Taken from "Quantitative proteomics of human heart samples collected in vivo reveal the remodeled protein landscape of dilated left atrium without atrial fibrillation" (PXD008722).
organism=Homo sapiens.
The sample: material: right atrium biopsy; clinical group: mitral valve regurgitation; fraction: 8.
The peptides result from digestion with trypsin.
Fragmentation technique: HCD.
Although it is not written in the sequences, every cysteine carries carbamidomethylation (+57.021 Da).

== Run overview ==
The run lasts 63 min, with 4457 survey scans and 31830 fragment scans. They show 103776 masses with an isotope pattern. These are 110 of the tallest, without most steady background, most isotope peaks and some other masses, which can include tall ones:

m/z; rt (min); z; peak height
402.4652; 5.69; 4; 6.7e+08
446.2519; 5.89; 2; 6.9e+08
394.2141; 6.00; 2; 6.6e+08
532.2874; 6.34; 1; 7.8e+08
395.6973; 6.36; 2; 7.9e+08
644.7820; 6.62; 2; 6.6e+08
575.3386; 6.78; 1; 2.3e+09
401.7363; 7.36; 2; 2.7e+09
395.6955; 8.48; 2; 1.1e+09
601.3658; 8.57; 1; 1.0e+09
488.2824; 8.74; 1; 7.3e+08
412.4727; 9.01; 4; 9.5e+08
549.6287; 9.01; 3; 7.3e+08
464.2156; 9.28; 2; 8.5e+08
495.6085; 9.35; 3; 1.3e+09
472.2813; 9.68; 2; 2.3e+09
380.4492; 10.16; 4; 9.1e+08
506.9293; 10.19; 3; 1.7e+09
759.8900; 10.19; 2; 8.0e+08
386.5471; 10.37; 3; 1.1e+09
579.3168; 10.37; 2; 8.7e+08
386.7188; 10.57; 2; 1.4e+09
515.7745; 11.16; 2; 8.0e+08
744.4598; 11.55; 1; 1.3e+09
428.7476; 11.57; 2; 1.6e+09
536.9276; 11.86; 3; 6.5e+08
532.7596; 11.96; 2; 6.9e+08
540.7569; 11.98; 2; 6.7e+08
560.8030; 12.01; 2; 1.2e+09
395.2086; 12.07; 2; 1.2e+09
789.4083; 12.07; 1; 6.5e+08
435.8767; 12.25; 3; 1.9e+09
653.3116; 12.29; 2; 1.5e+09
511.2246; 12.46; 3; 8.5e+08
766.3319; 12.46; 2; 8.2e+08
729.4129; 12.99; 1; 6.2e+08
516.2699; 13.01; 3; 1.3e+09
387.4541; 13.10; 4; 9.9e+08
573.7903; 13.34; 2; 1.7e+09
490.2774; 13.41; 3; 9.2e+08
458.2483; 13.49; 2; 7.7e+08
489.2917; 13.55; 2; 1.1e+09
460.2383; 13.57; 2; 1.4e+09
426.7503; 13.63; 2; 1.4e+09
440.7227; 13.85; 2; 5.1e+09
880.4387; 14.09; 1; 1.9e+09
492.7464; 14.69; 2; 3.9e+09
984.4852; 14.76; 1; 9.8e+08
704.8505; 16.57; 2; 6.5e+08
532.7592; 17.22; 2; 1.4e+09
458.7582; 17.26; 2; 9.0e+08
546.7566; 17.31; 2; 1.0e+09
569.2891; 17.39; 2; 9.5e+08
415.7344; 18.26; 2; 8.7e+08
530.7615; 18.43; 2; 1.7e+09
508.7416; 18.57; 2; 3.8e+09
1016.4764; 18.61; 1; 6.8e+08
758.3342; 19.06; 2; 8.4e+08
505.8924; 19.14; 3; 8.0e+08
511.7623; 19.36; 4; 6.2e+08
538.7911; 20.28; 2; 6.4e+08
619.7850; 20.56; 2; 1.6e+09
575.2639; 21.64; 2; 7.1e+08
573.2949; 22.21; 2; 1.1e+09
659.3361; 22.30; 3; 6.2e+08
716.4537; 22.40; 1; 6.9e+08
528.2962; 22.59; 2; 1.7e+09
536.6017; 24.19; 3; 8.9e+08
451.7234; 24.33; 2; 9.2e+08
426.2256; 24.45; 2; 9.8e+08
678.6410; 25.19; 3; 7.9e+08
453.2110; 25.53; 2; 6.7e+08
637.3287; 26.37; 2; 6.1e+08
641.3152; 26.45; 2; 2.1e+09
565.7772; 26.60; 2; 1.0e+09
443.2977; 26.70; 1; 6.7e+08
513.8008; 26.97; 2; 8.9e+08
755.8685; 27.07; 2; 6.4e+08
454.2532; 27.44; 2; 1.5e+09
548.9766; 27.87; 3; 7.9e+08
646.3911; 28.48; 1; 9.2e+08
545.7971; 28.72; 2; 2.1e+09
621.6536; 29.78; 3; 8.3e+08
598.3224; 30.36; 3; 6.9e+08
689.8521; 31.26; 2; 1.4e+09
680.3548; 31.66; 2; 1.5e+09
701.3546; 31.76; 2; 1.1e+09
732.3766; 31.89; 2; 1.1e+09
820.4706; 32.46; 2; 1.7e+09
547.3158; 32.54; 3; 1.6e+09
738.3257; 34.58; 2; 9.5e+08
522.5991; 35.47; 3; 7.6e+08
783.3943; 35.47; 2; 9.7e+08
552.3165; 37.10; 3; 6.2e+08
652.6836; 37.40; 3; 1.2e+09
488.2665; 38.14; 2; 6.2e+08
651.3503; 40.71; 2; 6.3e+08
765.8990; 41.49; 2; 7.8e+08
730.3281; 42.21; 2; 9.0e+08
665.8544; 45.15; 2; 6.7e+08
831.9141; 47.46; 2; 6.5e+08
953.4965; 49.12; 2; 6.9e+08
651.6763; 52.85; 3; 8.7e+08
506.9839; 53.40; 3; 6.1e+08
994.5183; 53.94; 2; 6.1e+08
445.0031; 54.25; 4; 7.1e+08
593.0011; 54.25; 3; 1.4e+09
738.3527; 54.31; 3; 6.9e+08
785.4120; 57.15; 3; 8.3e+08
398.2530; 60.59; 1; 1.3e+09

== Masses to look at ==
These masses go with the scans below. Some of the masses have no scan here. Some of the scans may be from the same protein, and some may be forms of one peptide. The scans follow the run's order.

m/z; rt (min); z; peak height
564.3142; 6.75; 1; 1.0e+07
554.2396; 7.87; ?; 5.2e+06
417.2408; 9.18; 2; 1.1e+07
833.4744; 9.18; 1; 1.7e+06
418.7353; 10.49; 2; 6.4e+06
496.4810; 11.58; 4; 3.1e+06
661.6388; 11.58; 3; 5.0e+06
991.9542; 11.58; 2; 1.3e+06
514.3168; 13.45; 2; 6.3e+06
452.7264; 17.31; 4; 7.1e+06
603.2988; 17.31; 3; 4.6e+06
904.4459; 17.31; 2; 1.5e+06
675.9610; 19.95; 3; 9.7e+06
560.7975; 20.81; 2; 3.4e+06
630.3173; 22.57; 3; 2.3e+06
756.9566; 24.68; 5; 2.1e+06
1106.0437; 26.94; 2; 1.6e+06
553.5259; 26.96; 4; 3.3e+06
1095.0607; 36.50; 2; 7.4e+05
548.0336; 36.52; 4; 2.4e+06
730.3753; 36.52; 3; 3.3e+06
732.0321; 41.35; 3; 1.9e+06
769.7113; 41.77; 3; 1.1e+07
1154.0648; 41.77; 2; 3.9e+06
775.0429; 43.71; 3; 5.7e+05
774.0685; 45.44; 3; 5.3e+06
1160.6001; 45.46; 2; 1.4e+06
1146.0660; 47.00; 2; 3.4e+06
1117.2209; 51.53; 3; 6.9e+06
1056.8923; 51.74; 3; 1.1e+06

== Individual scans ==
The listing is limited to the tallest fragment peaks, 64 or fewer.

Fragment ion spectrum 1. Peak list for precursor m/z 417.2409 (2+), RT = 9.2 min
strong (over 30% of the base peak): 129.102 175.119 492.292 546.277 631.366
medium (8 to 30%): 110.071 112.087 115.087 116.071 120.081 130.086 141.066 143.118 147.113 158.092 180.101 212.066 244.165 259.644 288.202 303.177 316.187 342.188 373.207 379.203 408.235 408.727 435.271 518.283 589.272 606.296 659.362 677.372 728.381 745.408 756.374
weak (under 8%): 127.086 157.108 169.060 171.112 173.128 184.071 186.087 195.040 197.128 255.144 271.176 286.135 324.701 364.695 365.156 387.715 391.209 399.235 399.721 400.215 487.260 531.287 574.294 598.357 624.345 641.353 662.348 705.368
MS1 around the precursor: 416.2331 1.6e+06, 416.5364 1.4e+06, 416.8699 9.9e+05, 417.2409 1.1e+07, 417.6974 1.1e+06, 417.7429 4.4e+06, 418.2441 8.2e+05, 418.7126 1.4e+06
First choice: ANRGFIR
Match confidence: 99%
Identified fragments:
* 175.119 = y1
* 288.202 = y2
* 435.271 = y3
* 492.292 = y4
* 324.701 = y5^2
* 186.087 = b2
* 342.188 = b3
* 546.277 = b5
* 659.362 = b6
* 157.108 = y1-H2O
* 271.176 = y2-NH3
* 631.366 = y5-NH3
* 316.187 = y5-NH3^2
* 745.408 = y6-NH3
* 373.207 = y6-NH3^2
* 169.060 = b2-NH3
* 641.353 = b6-H2O
* 158.092 = a2
* 518.283 = a5
* 408.235 = precursor-H2O^2
* 408.727 = precursor-NH3^2
* 112.087 = immonium R-NH3
* 120.081 = immonium F

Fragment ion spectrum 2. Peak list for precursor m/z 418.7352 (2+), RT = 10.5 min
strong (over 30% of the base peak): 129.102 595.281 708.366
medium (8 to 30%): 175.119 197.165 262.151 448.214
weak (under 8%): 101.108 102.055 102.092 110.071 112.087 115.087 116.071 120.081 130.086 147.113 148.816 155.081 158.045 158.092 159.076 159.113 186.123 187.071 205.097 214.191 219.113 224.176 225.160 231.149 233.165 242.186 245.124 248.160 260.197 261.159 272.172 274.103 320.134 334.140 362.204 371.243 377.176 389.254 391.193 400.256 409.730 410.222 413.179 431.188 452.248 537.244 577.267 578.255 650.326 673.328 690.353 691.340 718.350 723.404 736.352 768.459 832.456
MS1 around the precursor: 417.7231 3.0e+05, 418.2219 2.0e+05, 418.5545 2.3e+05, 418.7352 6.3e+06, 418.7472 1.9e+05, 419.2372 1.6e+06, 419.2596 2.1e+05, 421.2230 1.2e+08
First choice: KLFGESR
Match confidence: 99%
Identified fragments:
* 175.119 = y1
* 262.151 = y2
* 391.193 = y3
* 448.214 = y4
* 595.281 = y5
* 708.366 = y6
* 242.186 = b2
* 389.254 = b3
* 158.092 = y1-NH3
* 245.124 = y2-NH3
* 431.188 = y4-NH3
* 577.267 = y5-H2O
* 578.255 = y5-NH3
* 690.353 = y6-H2O
* 691.340 = y6-NH3
* 224.176 = b2-H2O
* 225.160 = b2-NH3
* 371.243 = b3-H2O
* 101.108 = a1
* 214.191 = a2
* 409.730 = precursor-H2O^2
* 410.222 = precursor-NH3^2
* 159.076 = GE-CO internal
* 187.071 = GE internal
* 205.097 = FG internal
* 233.165 = LF-CO internal
* 261.159 = LF internal
* 274.103 = GES internal
* 334.140 = FGE internal
* 102.055 = immonium E
* 112.087 = immonium R-NH3
* 120.081 = immonium F

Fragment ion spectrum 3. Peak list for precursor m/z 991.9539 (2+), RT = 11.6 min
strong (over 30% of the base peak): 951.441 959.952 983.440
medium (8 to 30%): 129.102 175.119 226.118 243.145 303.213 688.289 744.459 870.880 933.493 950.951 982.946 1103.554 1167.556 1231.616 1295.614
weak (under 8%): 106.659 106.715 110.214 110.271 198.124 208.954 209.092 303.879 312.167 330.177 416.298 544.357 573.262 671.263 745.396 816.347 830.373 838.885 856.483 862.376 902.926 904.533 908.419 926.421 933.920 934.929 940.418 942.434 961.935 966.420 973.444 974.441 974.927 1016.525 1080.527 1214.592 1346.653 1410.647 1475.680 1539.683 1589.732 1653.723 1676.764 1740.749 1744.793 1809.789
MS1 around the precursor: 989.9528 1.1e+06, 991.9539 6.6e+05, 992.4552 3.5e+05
First choice: NKSNEDQSM[Oxidation]GNW[Dioxidation]QIKR
Match confidence: 90%
Identified fragments:
* 175.119 = y1
* 303.213 = y2
* 416.298 = y3
* 544.357 = y4
* 933.493 = y7
* 1080.527 = y8
* 1167.556 = y9
* 1295.614 = y10
* 1410.647 = y11
* 1539.683 = y12
* 1653.723 = y13
* 1740.749 = y14
* 870.880 = y14^2
* 934.929 = y15^2
* 243.145 = b2
* 330.177 = b3
* 573.262 = b5
* 688.289 = b6
* 816.347 = b7
* 745.396 = y5-NH3
* 1016.525 = y8-CH4SO
* 1103.554 = y9-CH4SO
* 1231.616 = y10-CH4SO
* 1475.680 = y12-CH4SO
* 1589.732 = y13-CH4SO
* 1676.764 = y14-CH4SO
* 838.885 = y14-CH4SO^2
* 862.376 = y14-NH3^2
* 902.926 = y15-CH4SO^2
* 926.421 = y15-NH3^2
* 226.118 = b2-NH3
* 312.167 = b3-H2O
* 671.263 = b6-NH3
* 1744.793 = b15-CH4SO
* 959.952 = precursor-CH4SO^2
* 982.946 = precursor-H2O^2
* 983.440 = precursor-NH3^2

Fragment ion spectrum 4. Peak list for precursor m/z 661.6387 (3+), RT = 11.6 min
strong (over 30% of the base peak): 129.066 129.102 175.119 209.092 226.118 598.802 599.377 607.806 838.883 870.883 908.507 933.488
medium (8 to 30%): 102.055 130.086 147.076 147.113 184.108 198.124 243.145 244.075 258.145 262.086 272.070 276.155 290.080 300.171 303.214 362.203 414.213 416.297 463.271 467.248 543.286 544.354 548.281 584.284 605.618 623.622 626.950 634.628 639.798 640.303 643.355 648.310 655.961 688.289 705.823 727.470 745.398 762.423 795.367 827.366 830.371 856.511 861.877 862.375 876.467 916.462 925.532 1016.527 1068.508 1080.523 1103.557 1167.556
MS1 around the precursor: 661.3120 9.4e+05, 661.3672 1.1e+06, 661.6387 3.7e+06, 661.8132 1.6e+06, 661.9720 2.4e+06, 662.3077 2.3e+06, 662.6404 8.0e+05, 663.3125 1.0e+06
Same neutral mass as scan 3, in a different charge state and at about the same time. The peaks in common include that scan's y1, y2, y3, y4, y7, y8, y9 and y14^2.
First choice: NKSNEDQSM[Oxidation]GNW[Dioxidation]QIKR
Match confidence: 90%
Identified fragments:
* 175.119 = y1
* 303.214 = y2
* 416.297 = y3
* 544.354 = y4
* 762.423 = y5
* 876.467 = y6
* 933.488 = y7
* 467.248 = y7^2
* 1080.523 = y8
* 1167.556 = y9
* 584.284 = y9^2
* 648.310 = y10^2
* 705.823 = y11^2
* 827.366 = y13^2
* 870.883 = y14^2
* 623.622 = y15^3
* 243.145 = b2
* 688.289 = b6
* 745.398 = y5-NH3
* 916.462 = y7-NH3
* 1016.527 = y8-CH4SO
* 1103.557 = y9-CH4SO
* 639.798 = y10-NH3^2
* 795.367 = y13-CH4SO^2
* 838.883 = y14-CH4SO^2
* 861.877 = y14-H2O^2
* 862.375 = y14-NH3^2
* 226.118 = b2-NH3
* 640.303 = precursor-CH4SO^3
* 655.961 = precursor-NH3^3
* 102.055 = immonium E

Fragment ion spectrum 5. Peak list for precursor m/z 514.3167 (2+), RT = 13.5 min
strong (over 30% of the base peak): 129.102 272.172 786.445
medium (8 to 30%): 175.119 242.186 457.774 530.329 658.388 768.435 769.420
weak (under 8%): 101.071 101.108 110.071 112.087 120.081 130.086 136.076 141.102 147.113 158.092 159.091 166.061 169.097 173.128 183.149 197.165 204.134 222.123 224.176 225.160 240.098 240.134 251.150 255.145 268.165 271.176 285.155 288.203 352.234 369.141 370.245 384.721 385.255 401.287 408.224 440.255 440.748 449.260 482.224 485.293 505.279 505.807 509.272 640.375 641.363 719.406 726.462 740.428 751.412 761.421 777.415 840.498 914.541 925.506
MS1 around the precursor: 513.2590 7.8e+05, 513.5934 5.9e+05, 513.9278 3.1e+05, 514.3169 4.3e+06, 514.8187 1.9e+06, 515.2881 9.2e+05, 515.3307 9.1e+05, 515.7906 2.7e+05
First choice: LKQQELLR
Match confidence: 99%
Identified fragments:
* 175.119 = y1
* 288.203 = y2
* 401.287 = y3
* 530.329 = y4
* 658.388 = y5
* 786.445 = y6
* 914.541 = y7
* 457.774 = y7^2
* 242.186 = b2
* 370.245 = b3
* 740.428 = b6
* 158.092 = y1-NH3
* 271.176 = y2-NH3
* 640.375 = y5-H2O
* 641.363 = y5-NH3
* 768.435 = y6-H2O
* 769.420 = y6-NH3
* 384.721 = y6-H2O^2
* 449.260 = y7-NH3^2
* 224.176 = b2-H2O
* 225.160 = b2-NH3
* 352.234 = b3-H2O
* 505.807 = precursor-NH3^2
* 101.071 = immonium Q
* 101.108 = immonium K
* 112.087 = immonium R-NH3

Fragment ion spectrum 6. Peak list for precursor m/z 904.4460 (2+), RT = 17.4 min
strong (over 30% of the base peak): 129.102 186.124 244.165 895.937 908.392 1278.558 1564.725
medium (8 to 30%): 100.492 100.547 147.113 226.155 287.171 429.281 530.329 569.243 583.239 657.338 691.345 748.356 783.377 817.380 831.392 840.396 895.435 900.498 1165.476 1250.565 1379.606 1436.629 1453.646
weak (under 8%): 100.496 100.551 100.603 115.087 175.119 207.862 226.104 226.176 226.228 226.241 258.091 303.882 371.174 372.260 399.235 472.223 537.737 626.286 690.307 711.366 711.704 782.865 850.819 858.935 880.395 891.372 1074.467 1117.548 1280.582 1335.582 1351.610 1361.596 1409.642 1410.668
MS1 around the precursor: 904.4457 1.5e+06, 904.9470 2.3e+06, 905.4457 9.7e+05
First choice: LEREYGCPCITGKPK
Match confidence: 99%
Identified fragments:
* 147.113 = y1
* 244.165 = y2
* 372.260 = y3
* 429.281 = y4
* 530.329 = y5
* 900.498 = y8
* 1117.548 = y10
* 1409.642 = y12
* 783.377 = y13^2
* 399.235 = b3
* 691.345 = b5
* 748.356 = b6
* 908.392 = b7
* 1165.476 = b9
* 583.239 = b9^2
* 1278.558 = b10
* 1379.606 = b11
* 690.307 = b11^2
* 1436.629 = b12
* 1564.725 = b13
* 782.865 = b13^2
* 831.392 = b14^2
* 129.102 = y1-H2O
* 226.155 = y2-H2O
* 891.372 = b7-NH3
* 1361.596 = b11-H2O
* 880.395 = a7
* 1250.565 = a10
* 1351.610 = a11
* 895.435 = precursor-H2O^2
* 895.937 = precursor-NH3^2
* 186.124 = GK internal
* 258.091 = CP internal
* 287.171 = TGK internal
* 371.174 = PCI internal
* 472.223 = PCIT internal
* 657.338 = PCITGK internal

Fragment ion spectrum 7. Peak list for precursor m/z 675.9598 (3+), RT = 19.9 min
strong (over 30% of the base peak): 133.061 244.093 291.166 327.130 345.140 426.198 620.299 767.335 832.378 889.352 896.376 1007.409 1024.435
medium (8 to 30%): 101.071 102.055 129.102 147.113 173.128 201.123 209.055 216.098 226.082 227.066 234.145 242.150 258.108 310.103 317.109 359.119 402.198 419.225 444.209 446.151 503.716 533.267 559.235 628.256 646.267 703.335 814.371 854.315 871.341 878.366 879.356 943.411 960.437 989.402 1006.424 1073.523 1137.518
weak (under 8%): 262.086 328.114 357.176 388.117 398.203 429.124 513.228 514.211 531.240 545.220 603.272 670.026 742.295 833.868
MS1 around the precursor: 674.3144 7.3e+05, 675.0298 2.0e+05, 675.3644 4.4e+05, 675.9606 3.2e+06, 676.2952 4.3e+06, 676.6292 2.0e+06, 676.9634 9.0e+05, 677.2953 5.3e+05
First choice: unknown

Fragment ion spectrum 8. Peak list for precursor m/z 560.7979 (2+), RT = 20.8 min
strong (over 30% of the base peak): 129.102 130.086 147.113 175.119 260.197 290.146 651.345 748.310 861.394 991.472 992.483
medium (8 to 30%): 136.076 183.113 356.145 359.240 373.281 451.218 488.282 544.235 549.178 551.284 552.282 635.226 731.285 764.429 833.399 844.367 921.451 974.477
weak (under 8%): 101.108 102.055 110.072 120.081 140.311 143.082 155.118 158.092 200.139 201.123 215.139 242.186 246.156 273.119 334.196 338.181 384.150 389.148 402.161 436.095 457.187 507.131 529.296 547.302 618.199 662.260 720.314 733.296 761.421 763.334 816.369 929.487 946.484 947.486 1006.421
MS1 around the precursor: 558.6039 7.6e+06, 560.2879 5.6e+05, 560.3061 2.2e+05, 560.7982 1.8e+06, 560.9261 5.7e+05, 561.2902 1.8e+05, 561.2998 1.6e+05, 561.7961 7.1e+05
First choice: KACN[Deamidated]CLLLK
Match confidence: 99%
Identified fragments:
* 147.113 = y1
* 260.197 = y2
* 373.281 = y3
* 761.421 = y6
* 921.451 = y7
* 992.483 = y8
* 200.139 = b2
* 635.226 = b5
* 748.310 = b6
* 861.394 = b7
* 974.477 = b8
* 129.102 = y1-H2O
* 130.086 = y1-NH3
* 242.186 = y2-H2O
* 183.113 = b2-NH3
* 457.187 = b4-H2O
* 618.199 = b5-NH3
* 731.285 = b6-NH3
* 844.367 = b7-NH3
* 101.108 = a1
* 720.314 = a6
* 833.399 = a7
* 946.484 = a8
* 552.282 = precursor-NH3^2
* 389.148 = N[Deamidated]CL internal
* 436.095 = CN[Deamidated]C internal
* 507.131 = ACN[Deamidated]C internal
* 549.178 = CN[Deamidated]CL internal
* 947.486 = a8 M+1

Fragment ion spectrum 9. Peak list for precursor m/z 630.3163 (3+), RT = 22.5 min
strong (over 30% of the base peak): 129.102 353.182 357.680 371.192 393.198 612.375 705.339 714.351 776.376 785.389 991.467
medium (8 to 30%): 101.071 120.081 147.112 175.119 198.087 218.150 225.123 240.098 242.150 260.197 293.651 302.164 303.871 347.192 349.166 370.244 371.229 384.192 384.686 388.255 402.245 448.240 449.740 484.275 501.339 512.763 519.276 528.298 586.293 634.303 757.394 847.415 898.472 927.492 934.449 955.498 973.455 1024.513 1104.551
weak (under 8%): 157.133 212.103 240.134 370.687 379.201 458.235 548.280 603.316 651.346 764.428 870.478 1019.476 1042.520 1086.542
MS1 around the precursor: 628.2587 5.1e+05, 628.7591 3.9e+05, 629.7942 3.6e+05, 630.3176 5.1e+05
First choice: TREAQQALGSAAADATEAK
Match confidence: 99%
Identified fragments:
* 147.112 = y1
* 218.150 = y2
* 347.192 = y3
* 448.240 = y4
* 519.276 = y5
* 634.303 = y6
* 705.339 = y7
* 776.376 = y8
* 847.415 = y9
* 934.449 = y10
* 991.467 = y11
* 1104.551 = y12
* 458.235 = b4
* 586.293 = b5
* 293.651 = b5^2
* 714.351 = b6
* 357.680 = b6^2
* 785.389 = b7
* 393.198 = b7^2
* 898.472 = b8
* 449.740 = b8^2
* 955.498 = b9
* 1042.520 = b10
* 129.102 = y1-H2O
* 973.455 = y11-H2O
* 1086.542 = y12-H2O
* 349.166 = b6-NH3^2
* 384.192 = b7-H2O^2
* 384.686 = b7-NH3^2
* 1024.513 = b10-H2O
* 512.763 = b10-H2O^2
* 548.280 = b11-H2O^2
* 757.394 = a7
* 870.478 = a8
* 242.150 = ALG internal
* 101.071 = immonium Q

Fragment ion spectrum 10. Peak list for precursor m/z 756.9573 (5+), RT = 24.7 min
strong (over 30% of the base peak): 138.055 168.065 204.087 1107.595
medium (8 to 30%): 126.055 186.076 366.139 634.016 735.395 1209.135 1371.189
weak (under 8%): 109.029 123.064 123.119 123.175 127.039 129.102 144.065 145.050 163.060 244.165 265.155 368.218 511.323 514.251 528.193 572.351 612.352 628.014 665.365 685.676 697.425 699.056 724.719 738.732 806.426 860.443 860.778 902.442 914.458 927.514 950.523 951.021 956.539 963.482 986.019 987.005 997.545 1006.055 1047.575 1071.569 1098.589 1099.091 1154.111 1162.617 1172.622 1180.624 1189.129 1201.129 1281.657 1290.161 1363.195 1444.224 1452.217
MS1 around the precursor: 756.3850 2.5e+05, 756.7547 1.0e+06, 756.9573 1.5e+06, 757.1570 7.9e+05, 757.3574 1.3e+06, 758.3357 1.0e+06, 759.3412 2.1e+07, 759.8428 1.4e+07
First choice: KLHINHNN[Glycan:HexNAc4Hex5Fuc1]LTESVGPLPK via the M+1 peak
Match confidence: 90%
Identified fragments:
* 244.165 = y2
* 511.323 = y5
* 697.425 = y7
* 927.514 = y9
* 129.102 = y1-H2O
* 138.055 = ox HexNAc fragment
* 144.065 = ox HexNAc fragment
* 168.065 = ox HexNAc-2H2O
* 186.076 = ox HexNAc-H2O
* 204.087 = ox HexNAc
* 366.139 = ox HexHexNAc
* 528.193 = ox Hex2HexNAc
* 738.732 = Y1^3
* 806.426 = Y2^3
* 860.443 = Y3^3
* 914.458 = Y4^3
* 1006.055 = Y0^2
* 1107.595 = Y1^2
* 1180.624 = Y1+Fuc^2
* 1209.135 = Y2^2
* 1290.161 = Y3^2
* 1371.189 = Y4^2
* 1452.217 = Y5^2
* 860.778 = Y3^3 M+1

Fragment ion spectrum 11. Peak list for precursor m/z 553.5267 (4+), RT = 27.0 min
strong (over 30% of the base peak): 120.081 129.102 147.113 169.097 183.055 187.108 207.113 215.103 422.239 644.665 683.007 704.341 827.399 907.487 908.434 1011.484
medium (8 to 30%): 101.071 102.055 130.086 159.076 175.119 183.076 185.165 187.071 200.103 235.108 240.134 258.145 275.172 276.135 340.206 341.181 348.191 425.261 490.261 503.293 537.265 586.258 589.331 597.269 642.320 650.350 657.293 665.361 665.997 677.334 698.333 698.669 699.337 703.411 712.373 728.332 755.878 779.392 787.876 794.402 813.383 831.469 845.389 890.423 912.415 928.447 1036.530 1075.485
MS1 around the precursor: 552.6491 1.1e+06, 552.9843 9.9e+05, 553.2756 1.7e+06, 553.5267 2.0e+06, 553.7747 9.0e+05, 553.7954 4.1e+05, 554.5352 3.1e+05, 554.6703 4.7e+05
First choice: VDAENRLQTM[Oxidation]KEELDFQK via the M+1 peak
Match confidence: 98%
Identified fragments:
* 147.113 = y1
* 275.172 = y2
* 422.239 = y3
* 537.265 = y4
* 650.350 = y5
* 779.392 = y6
* 908.434 = y7
* 1036.530 = y8
* 642.320 = y15^3
* 665.997 = y16^3
* 704.341 = y17^3
* 215.103 = b2
* 129.102 = y1-H2O
* 130.086 = y1-NH3
* 890.423 = y7-H2O
* 187.108 = a2
* 258.145 = a3
* 101.071 = immonium Q
* 102.055 = immonium E
* 120.081 = immonium F

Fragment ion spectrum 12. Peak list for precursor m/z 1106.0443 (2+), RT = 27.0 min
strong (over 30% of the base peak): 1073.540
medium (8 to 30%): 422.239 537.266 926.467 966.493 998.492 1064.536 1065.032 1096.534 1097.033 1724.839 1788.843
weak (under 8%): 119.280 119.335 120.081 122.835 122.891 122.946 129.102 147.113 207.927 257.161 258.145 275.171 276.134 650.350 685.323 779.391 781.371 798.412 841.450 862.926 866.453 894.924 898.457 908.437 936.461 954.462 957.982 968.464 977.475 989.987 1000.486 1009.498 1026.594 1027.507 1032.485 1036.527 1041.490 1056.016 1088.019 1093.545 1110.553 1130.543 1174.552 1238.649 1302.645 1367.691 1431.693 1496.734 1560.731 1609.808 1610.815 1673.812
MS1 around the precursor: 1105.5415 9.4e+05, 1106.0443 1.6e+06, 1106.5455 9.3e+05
First choice: VDAENRLQTM[Oxidation]KEELDFQK via the M+1 peak
Match confidence: 99%
Identified fragments:
* 147.113 = y1
* 275.171 = y2
* 422.239 = y3
* 537.266 = y4
* 650.350 = y5
* 779.391 = y6
* 908.437 = y7
* 1036.527 = y8
* 898.457 = y14^2
* 998.492 = y16^2
* 1056.016 = y17^2
* 685.323 = b6
* 798.412 = b7
* 926.467 = b8
* 1027.507 = b9
* 1174.552 = b10
* 1302.645 = b11
* 1431.693 = b12
* 1560.731 = b13
* 1673.812 = b14
* 1788.843 = b15
* 894.924 = b15^2
* 968.464 = b16^2
* 1032.485 = b17^2
* 129.102 = y1-H2O
* 257.161 = y2-H2O
* 866.453 = y14-CH4SO^2
* 954.462 = y15-NH3^2
* 966.493 = y16-CH4SO^2
* 989.987 = y16-NH3^2
* 1009.498 = b9-H2O
* 1110.553 = b10-CH4SO
* 1238.649 = b11-CH4SO
* 1367.691 = b12-CH4SO
* 1496.734 = b13-CH4SO
* 1609.808 = b14-CH4SO
* 1724.839 = b15-CH4SO
* 258.145 = a3
* 1073.540 = precursor-CH4SO^2
* 1096.534 = precursor-H2O^2
* 1097.033 = precursor-NH3^2
* 276.134 = FQ internal
* 120.081 = immonium F
* 1610.815 = b14-CH4SO M+1

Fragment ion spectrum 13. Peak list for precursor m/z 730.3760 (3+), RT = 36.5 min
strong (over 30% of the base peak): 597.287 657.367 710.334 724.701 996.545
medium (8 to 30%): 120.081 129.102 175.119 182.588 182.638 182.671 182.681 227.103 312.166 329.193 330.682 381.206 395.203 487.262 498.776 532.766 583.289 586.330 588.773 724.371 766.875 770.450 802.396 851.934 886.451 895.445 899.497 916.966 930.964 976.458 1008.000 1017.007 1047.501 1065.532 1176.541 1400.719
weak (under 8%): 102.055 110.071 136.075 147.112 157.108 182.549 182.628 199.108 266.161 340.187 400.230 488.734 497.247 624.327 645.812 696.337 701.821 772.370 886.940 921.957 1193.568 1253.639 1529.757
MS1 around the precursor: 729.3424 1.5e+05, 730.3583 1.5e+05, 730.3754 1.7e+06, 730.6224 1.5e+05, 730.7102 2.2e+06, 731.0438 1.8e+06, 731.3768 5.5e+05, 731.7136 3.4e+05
First choice: RAFREEFGAEPELAVSAPGR
Match confidence: 99%
Identified fragments:
* 175.119 = y1
* 329.193 = y3
* 400.230 = y4
* 487.262 = y5
* 586.330 = y6
* 657.367 = y7
* 770.450 = y8
* 899.497 = y9
* 996.545 = y10
* 498.776 = y10^2
* 1253.639 = y13
* 1400.719 = y14
* 1529.757 = y15
* 1017.007 = y19^2
* 266.161 = b4^2
* 330.682 = b5^2
* 395.203 = b6^2
* 497.247 = b8^2
* 532.766 = b9^2
* 1193.568 = b10
* 597.287 = b10^2
* 645.812 = b11^2
* 710.334 = b12^2
* 766.875 = b13^2
* 802.396 = b14^2
* 851.934 = b15^2
* 895.445 = b16^2
* 930.964 = b17^2
* 1008.000 = b19^2
* 157.108 = y1-H2O
* 312.166 = y3-NH3
* 772.370 = b6-NH3
* 976.458 = b8-NH3
* 488.734 = b8-NH3^2
* 1047.501 = b9-NH3
* 1176.541 = b10-NH3
* 588.773 = b10-NH3^2
* 701.821 = b12-NH3^2
* 886.940 = b16-NH3^2
* 921.957 = b17-H2O^2
* 724.371 = precursor-H2O^3
* 724.701 = precursor-NH3^3
* 199.108 = EP-CO internal
* 227.103 = EP internal
* 340.187 = PEL internal
* 102.055 = immonium E
* 120.081 = immonium F

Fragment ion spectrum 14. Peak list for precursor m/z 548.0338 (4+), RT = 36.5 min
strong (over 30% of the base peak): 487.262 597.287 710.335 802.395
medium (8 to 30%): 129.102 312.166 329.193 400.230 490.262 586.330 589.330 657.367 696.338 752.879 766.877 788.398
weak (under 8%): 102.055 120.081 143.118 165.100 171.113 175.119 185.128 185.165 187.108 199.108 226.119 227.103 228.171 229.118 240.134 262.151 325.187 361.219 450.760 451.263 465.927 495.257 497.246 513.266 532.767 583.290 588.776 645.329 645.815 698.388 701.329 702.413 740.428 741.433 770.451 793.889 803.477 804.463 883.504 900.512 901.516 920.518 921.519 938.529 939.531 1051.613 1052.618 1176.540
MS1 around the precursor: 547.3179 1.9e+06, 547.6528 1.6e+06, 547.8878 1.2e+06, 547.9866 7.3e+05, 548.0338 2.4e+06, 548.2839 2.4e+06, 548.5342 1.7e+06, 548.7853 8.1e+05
Same neutral mass as scan 13, at another charge and at about the same time. The peaks in common include scan 13's b14^2, y1, y3, y4, y5, y6, y7 and y8.
First choice: RAFREEFGAEPELAVSAPGR
Match confidence: 99%
Identified fragments:
* 175.119 = y1
* 329.193 = y3
* 165.100 = y3^2
* 400.230 = y4
* 487.262 = y5
* 586.330 = y6
* 657.367 = y7
* 770.451 = y8
* 497.246 = b8^2
* 532.767 = b9^2
* 597.287 = b10^2
* 645.815 = b11^2
* 710.335 = b12^2
* 766.877 = b13^2
* 802.395 = b14^2
* 312.166 = y3-NH3
* 490.262 = y10-NH3^2
* 1176.540 = b10-NH3
* 588.776 = b10-NH3^2
* 701.329 = b12-H2O^2
* 793.889 = b14-NH3^2
* 143.118 = AV-CO internal
* 171.113 = AV internal
* 185.128 = LA internal
* 187.108 = VS internal
* 199.108 = EP-CO internal
* 226.119 = APG internal
* 227.103 = EP internal
* 102.055 = immonium E
* 120.081 = immonium F
Probable co-eluting peptide: KVPQVSTPTLVEVSR [z=3] - b2 228.171, y2 262.151, y3 361.219, y5 589.330, y6 702.413, b7 740.428, y8 900.512, b9 938.529, b10 1051.613

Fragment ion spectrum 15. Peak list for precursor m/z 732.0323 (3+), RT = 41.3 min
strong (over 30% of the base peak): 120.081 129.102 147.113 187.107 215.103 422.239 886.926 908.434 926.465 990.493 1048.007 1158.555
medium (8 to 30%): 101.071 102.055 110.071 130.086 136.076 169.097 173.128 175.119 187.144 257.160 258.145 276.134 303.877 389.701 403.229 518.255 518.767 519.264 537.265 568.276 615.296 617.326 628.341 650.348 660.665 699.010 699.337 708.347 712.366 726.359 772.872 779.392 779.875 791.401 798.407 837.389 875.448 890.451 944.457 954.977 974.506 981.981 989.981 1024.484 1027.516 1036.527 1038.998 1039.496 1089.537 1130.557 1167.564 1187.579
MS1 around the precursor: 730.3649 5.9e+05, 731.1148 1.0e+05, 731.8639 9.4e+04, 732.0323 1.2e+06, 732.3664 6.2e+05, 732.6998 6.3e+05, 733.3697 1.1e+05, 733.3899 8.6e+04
First choice: VDAENRLQTMKEELDFQK
Match confidence: 99%
Identified fragments:
* 147.113 = y1
* 422.239 = y3
* 537.265 = y4
* 650.348 = y5
* 779.392 = y6
* 908.434 = y7
* 1036.527 = y8
* 518.767 = y8^2
* 1167.564 = y9
* 890.451 = y14^2
* 954.977 = y15^2
* 990.493 = y16^2
* 660.665 = y16^3
* 1048.007 = y17^2
* 699.010 = y17^3
* 215.103 = b2
* 798.407 = b7
* 926.465 = b8
* 1027.516 = b9
* 1158.555 = b10
* 708.347 = b12^2
* 772.872 = b13^2
* 886.926 = b15^2
* 1024.484 = b17^2
* 129.102 = y1-H2O
* 130.086 = y1-NH3
* 257.160 = y2-H2O
* 981.981 = y16-NH3^2
* 1038.998 = y17-H2O^2
* 1039.496 = y17-NH3^2
* 699.337 = b12-H2O^2
* 187.107 = a2
* 258.145 = a3
* 1130.557 = a10
* 726.359 = precursor-NH3^3
* 276.134 = FQ internal
* 101.071 = immonium Q
* 102.055 = immonium E
* 120.081 = immonium F
* 519.264 = y8^2 M+1

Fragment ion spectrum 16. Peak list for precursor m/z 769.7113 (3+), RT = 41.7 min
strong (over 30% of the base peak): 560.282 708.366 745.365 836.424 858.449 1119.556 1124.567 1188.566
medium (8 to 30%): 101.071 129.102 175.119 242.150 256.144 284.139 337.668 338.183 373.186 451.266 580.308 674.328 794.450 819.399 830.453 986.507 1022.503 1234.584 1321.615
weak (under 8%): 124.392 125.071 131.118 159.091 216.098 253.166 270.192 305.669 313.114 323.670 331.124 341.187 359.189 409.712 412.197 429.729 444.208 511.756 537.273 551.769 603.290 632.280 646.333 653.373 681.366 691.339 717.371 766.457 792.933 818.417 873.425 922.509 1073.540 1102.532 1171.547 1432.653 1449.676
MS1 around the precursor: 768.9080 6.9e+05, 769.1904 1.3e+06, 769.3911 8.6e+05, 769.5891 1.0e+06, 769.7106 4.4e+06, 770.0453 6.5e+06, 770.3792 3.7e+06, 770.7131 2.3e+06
First choice: IREGM[Oxidation]AALQSDPWQQELYR
Match confidence: 99%
Identified fragments:
* 175.119 = y1
* 338.183 = y2
* 451.266 = y3
* 580.308 = y4
* 708.366 = y5
* 836.424 = y6
* 1022.503 = y7
* 511.756 = y7^2
* 1119.556 = y8
* 560.282 = y8^2
* 1234.584 = y9
* 1321.615 = y10
* 1449.676 = y11
* 270.192 = b2
* 603.290 = b5
* 674.328 = b6
* 337.668 = b6^2
* 745.365 = b7
* 373.186 = b7^2
* 858.449 = b8
* 429.729 = b8^2
* 986.507 = b9
* 1073.540 = b10
* 537.273 = b10^2
* 1188.566 = b11
* 691.339 = y5-NH3
* 818.417 = y6-H2O
* 819.399 = y6-NH3
* 409.712 = y6-H2O^2
* 1102.532 = y8-NH3
* 551.769 = y8-NH3^2
* 1432.653 = y11-NH3
* 253.166 = b2-NH3
* 681.366 = b7-CH4SO
* 794.450 = b8-CH4SO
* 922.509 = b9-CH4SO
* 1124.567 = b11-CH4SO
* 1171.547 = b11-NH3
* 646.333 = a6
* 717.371 = a7
* 830.453 = a8
* 216.098 = QS internal
* 242.150 = LQ internal
* 256.144 = PW-CO internal
* 284.139 = PW internal
* 313.114 = QSD-H2O internal
* 331.124 = QSD internal
* 412.197 = PWQ internal
* 444.208 = LQSD internal
* 101.071 = immonium Q
* 159.091 = immonium W

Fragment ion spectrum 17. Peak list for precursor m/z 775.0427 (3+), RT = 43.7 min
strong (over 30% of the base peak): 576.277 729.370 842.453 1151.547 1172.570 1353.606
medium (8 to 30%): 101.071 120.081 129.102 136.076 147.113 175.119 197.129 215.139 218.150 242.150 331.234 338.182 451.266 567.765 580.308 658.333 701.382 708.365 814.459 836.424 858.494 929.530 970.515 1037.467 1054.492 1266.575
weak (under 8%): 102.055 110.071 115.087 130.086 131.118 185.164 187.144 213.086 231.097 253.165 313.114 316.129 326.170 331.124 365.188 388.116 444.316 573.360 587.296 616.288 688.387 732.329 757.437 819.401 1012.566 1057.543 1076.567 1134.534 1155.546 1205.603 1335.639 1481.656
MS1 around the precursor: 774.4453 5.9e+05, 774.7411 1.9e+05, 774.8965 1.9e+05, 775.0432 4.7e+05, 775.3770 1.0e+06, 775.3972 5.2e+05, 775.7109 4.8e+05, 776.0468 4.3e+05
Relative to scan 16, this peptide measures about 15.99 Da heavier. Recurring here: that scan's y1, y2, y3, y4, y5 and y6.
First choice: IREGMAALQSDPW[Dioxidation]QQELYR
Match confidence: 90%
Identified fragments:
* 175.119 = y1
* 338.182 = y2
* 451.266 = y3
* 580.308 = y4
* 708.365 = y5
* 836.424 = y6
* 1054.492 = y7
* 1151.547 = y8
* 576.277 = y8^2
* 1266.575 = y9
* 1353.606 = y10
* 1481.656 = y11
* 587.296 = b5
* 658.333 = b6
* 729.370 = b7
* 365.188 = b7^2
* 842.453 = b8
* 970.515 = b9
* 1057.543 = b10
* 1172.570 = b11
* 819.401 = y6-NH3
* 1037.467 = y7-NH3
* 567.765 = y8-NH3^2
* 732.329 = y11-H2O^2
* 253.165 = b2-NH3
* 1155.546 = b11-NH3
* 814.459 = a8
* 213.086 = DP internal
* 242.150 = LQ internal
* 313.114 = QSD-H2O internal
* 316.129 = PW[Dioxidation] internal
* 331.124 = QSD internal
* 101.071 = immonium Q
* 102.055 = immonium E
* 136.076 = immonium Y

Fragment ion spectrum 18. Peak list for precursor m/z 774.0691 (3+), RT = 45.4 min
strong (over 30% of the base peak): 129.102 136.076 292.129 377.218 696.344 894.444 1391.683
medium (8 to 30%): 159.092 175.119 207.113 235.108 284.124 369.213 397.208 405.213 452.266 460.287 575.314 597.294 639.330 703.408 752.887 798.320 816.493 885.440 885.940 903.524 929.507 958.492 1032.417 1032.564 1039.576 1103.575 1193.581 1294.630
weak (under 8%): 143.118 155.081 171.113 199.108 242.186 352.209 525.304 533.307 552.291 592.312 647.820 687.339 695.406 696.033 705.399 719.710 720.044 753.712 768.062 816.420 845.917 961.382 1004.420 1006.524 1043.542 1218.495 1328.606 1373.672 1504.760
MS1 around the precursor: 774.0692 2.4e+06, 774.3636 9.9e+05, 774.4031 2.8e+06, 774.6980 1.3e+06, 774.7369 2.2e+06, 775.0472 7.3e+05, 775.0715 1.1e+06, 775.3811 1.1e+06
First choice: no confident match

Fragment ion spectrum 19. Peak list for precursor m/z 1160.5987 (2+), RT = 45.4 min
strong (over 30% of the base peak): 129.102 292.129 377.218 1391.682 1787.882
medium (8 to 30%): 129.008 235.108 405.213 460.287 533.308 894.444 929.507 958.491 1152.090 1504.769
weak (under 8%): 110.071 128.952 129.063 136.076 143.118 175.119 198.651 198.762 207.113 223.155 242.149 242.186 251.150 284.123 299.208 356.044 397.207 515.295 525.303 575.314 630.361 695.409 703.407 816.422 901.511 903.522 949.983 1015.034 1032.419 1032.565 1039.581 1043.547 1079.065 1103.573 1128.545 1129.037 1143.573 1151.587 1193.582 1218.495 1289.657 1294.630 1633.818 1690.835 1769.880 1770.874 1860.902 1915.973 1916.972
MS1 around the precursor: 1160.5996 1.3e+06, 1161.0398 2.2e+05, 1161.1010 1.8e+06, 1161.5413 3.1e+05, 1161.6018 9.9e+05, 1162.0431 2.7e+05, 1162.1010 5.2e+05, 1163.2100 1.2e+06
First choice: no confident match

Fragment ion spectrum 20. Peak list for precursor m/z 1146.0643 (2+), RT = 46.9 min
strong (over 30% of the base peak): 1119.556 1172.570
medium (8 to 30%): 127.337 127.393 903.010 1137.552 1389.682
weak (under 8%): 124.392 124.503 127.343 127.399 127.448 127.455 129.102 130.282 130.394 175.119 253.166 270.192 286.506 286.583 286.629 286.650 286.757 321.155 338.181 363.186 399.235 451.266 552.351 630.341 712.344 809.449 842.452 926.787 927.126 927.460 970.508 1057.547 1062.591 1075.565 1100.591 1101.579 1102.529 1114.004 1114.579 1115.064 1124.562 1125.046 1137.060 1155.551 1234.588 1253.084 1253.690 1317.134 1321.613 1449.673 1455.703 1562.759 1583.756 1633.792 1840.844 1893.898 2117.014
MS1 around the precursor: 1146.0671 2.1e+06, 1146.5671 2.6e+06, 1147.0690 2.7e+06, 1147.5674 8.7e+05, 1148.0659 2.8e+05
Compared with scan 16, this peptide measures about 16.00 Da lighter. Shared peaks include that scan's b2, y1, y2, y3, y8, y9, y10 and y11. Shifted by that mass: scan 16's b8 to 842.452, b9 to 970.508, b10 to 1057.547, b11 to 1172.570.
First choice: IREGMAALQSDPWQQELYR
Match confidence: 99%
Identified fragments:
* 175.119 = y1
* 338.181 = y2
* 451.266 = y3
* 1119.556 = y8
* 1234.588 = y9
* 1321.613 = y10
* 1449.673 = y11
* 1562.759 = y12
* 1633.792 = y13
* 270.192 = b2
* 399.235 = b3
* 842.452 = b8
* 970.508 = b9
* 1057.547 = b10
* 1172.570 = b11
* 1455.703 = b13
* 1583.756 = b14
* 2117.014 = b18
* 321.155 = y2-NH3
* 1102.529 = y8-NH3
* 253.166 = b2-NH3
* 712.344 = b7-NH3
* 1155.551 = b11-NH3
* 1137.060 = precursor-H2O^2
* 1137.552 = precursor-NH3^2

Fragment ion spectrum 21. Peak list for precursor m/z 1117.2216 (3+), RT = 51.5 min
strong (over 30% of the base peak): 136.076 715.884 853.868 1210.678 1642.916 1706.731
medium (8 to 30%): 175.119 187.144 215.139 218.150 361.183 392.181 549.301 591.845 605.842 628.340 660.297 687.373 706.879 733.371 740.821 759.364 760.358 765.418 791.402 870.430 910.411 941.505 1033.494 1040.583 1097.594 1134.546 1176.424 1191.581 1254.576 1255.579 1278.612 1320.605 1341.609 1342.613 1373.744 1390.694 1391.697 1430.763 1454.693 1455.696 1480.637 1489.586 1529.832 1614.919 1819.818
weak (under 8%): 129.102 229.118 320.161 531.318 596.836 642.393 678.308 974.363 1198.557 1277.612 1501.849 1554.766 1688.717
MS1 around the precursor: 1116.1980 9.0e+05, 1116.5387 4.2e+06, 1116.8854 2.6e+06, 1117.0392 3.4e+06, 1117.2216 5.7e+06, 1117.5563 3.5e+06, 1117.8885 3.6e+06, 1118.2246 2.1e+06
First choice: TLSALRSPDVGLYGVIPECGETYHSDLAEAK via the M+1 peak
Match confidence: 99%
Identified fragments:
* 218.150 = y2
* 531.318 = y5
* 733.371 = y7
* 870.430 = y8
* 1033.494 = y9
* 1134.546 = y10
* 1320.605 = y12
* 1480.637 = y13
* 740.821 = y13^2
* 1706.731 = y15
* 853.868 = y15^2
* 1819.818 = y16
* 910.411 = y16^2
* 215.139 = b2
* 642.393 = b6
* 941.505 = b9
* 1097.594 = b11
* 549.301 = b11^2
* 1210.678 = b12
* 605.842 = b12^2
* 1373.744 = b13
* 687.373 = b13^2
* 1430.763 = b14
* 715.884 = b14^2
* 1529.832 = b15
* 765.418 = b15^2
* 1642.916 = b16
* 129.102 = y1-H2O
* 1688.717 = y15-H2O
* 596.836 = b12-H2O^2
* 706.879 = b14-H2O^2
* 187.144 = a2
* 1614.919 = a16
* 229.118 = DL internal
* 320.161 = YGV internal
* 136.076 = immonium Y

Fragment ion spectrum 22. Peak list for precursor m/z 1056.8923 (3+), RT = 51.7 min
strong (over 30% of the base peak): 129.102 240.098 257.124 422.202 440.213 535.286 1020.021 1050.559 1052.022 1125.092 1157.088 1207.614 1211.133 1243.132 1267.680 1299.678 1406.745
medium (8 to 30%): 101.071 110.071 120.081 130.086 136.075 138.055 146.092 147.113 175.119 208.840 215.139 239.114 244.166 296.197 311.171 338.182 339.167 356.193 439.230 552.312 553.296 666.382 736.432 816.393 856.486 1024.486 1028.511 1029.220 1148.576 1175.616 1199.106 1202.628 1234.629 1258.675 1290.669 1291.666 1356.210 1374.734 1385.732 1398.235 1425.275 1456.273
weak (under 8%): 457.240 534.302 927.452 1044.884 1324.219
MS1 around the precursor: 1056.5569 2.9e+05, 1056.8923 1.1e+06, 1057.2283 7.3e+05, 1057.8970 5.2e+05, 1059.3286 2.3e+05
First choice: QQVTILATPLPEESM[Oxidation]KQELQNLRDEIK via the M+1 peak
Match confidence: 85%
Identified fragments:
* 147.113 = y1
* 1385.732 = y11
* 1052.022 = y17^2
* 1157.088 = y19^2
* 1207.614 = y20^2
* 1243.132 = y21^2
* 1299.678 = y22^2
* 1356.210 = y23^2
* 1406.745 = y24^2
* 1456.273 = y25^2
* 257.124 = b2
* 356.193 = b3
* 457.240 = b4
* 129.102 = y1-H2O
* 130.086 = y1-NH3
* 1020.021 = y17-CH4SO^2
* 1125.092 = y19-CH4SO^2
* 1148.576 = y19-NH3^2
* 1175.616 = y20-CH4SO^2
* 1199.106 = y20-NH3^2
* 1211.133 = y21-CH4SO^2
* 1234.629 = y21-NH3^2
* 1267.680 = y22-CH4SO^2
* 1290.669 = y22-H2O^2
* 1324.219 = y23-CH4SO^2
* 1374.734 = y24-CH4SO^2
* 1398.235 = y24-NH3^2
* 239.114 = b2-H2O
* 240.098 = b2-NH3
* 338.182 = b3-H2O
* 339.167 = b3-NH3
* 439.230 = b4-H2O
* 440.213 = b4-NH3
* 552.312 = b5-H2O
* 553.296 = b5-NH3
* 666.382 = b6-NH3
* 736.432 = b7-H2O
* 101.071 = a1
* 1050.559 = precursor-H2O^3
* 215.139 = TI internal

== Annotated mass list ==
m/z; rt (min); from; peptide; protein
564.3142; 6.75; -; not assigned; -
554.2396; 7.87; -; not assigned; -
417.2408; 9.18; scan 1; ANRGFIR; LAMC1
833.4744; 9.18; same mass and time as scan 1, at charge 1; ANRGFIR; LAMC1
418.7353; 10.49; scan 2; KLFGESR; LAMA2
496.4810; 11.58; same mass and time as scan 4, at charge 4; NKSNEDQSM[Oxidation]GNW[Dioxidation]QIKR; LMNA
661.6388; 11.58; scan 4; NKSNEDQSM[Oxidation]GNW[Dioxidation]QIKR; LMNA
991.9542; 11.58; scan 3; NKSNEDQSM[Oxidation]GNW[Dioxidation]QIKR; LMNA
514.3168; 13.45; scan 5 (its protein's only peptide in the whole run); LKQQELLR; YAP1 (rests on one peptide)
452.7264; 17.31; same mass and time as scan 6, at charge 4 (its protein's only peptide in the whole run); LEREYGCPCITGKPK; GFM1 (rests on one peptide)
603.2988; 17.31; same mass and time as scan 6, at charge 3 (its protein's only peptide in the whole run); LEREYGCPCITGKPK; GFM1 (rests on one peptide)
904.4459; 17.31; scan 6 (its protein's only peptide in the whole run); LEREYGCPCITGKPK; GFM1 (rests on one peptide)
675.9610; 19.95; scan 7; not assigned; -
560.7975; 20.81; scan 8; KACN[Deamidated]CLLLK; ENO3 (or a close relative)
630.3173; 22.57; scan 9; TREAQQALGSAAADATEAK; LAMC1
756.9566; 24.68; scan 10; KLHINHNN[Glycan:HexNAc4Hex5Fuc1]LTESVGPLPK via the M+1 peak; LUM
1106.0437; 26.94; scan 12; VDAENRLQTM[Oxidation]KEELDFQK via the M+1 peak; LMNA
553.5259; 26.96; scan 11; VDAENRLQTM[Oxidation]KEELDFQK via the M+1 peak; LMNA
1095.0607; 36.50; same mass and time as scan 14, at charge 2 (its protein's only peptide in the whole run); RAFREEFGAEPELAVSAPGR; GALK1 (rests on one peptide)
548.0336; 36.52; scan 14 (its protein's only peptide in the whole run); RAFREEFGAEPELAVSAPGR; GALK1 (rests on one peptide)
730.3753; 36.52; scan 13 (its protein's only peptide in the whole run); RAFREEFGAEPELAVSAPGR; GALK1 (rests on one peptide)
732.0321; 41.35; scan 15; VDAENRLQTMKEELDFQK; LMNA
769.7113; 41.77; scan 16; IREGM[Oxidation]AALQSDPWQQELYR; ACADVL
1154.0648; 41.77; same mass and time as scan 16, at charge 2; IREGM[Oxidation]AALQSDPWQQELYR; ACADVL
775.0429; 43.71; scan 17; IREGMAALQSDPW[Dioxidation]QQELYR; ACADVL
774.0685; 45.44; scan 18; not assigned; -
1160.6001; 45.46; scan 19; not assigned; -
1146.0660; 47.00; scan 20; IREGMAALQSDPWQQELYR; ACADVL
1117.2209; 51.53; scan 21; TLSALRSPDVGLYGVIPECGETYHSDLAEAK via the M+1 peak; IQGAP1
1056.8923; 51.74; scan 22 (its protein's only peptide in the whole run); QQVTILATPLPEESM[Oxidation]KQELQNLRDEIK via the M+1 peak; STX4 (rests on one peptide)

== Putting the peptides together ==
- Scans 1 and 9: 2 peptides of Laminin subunit gamma-1 (LAMC1, P11047). These scans cover residues 189-195 and 1405-1423 of its 1609 residues.
- Scans 3, 4, 11, 12 and 15: 2 peptides of Prelamin-A/C (LMNA, P02545). These scans cover residues 191-208 and 456-471 of its 664 residues.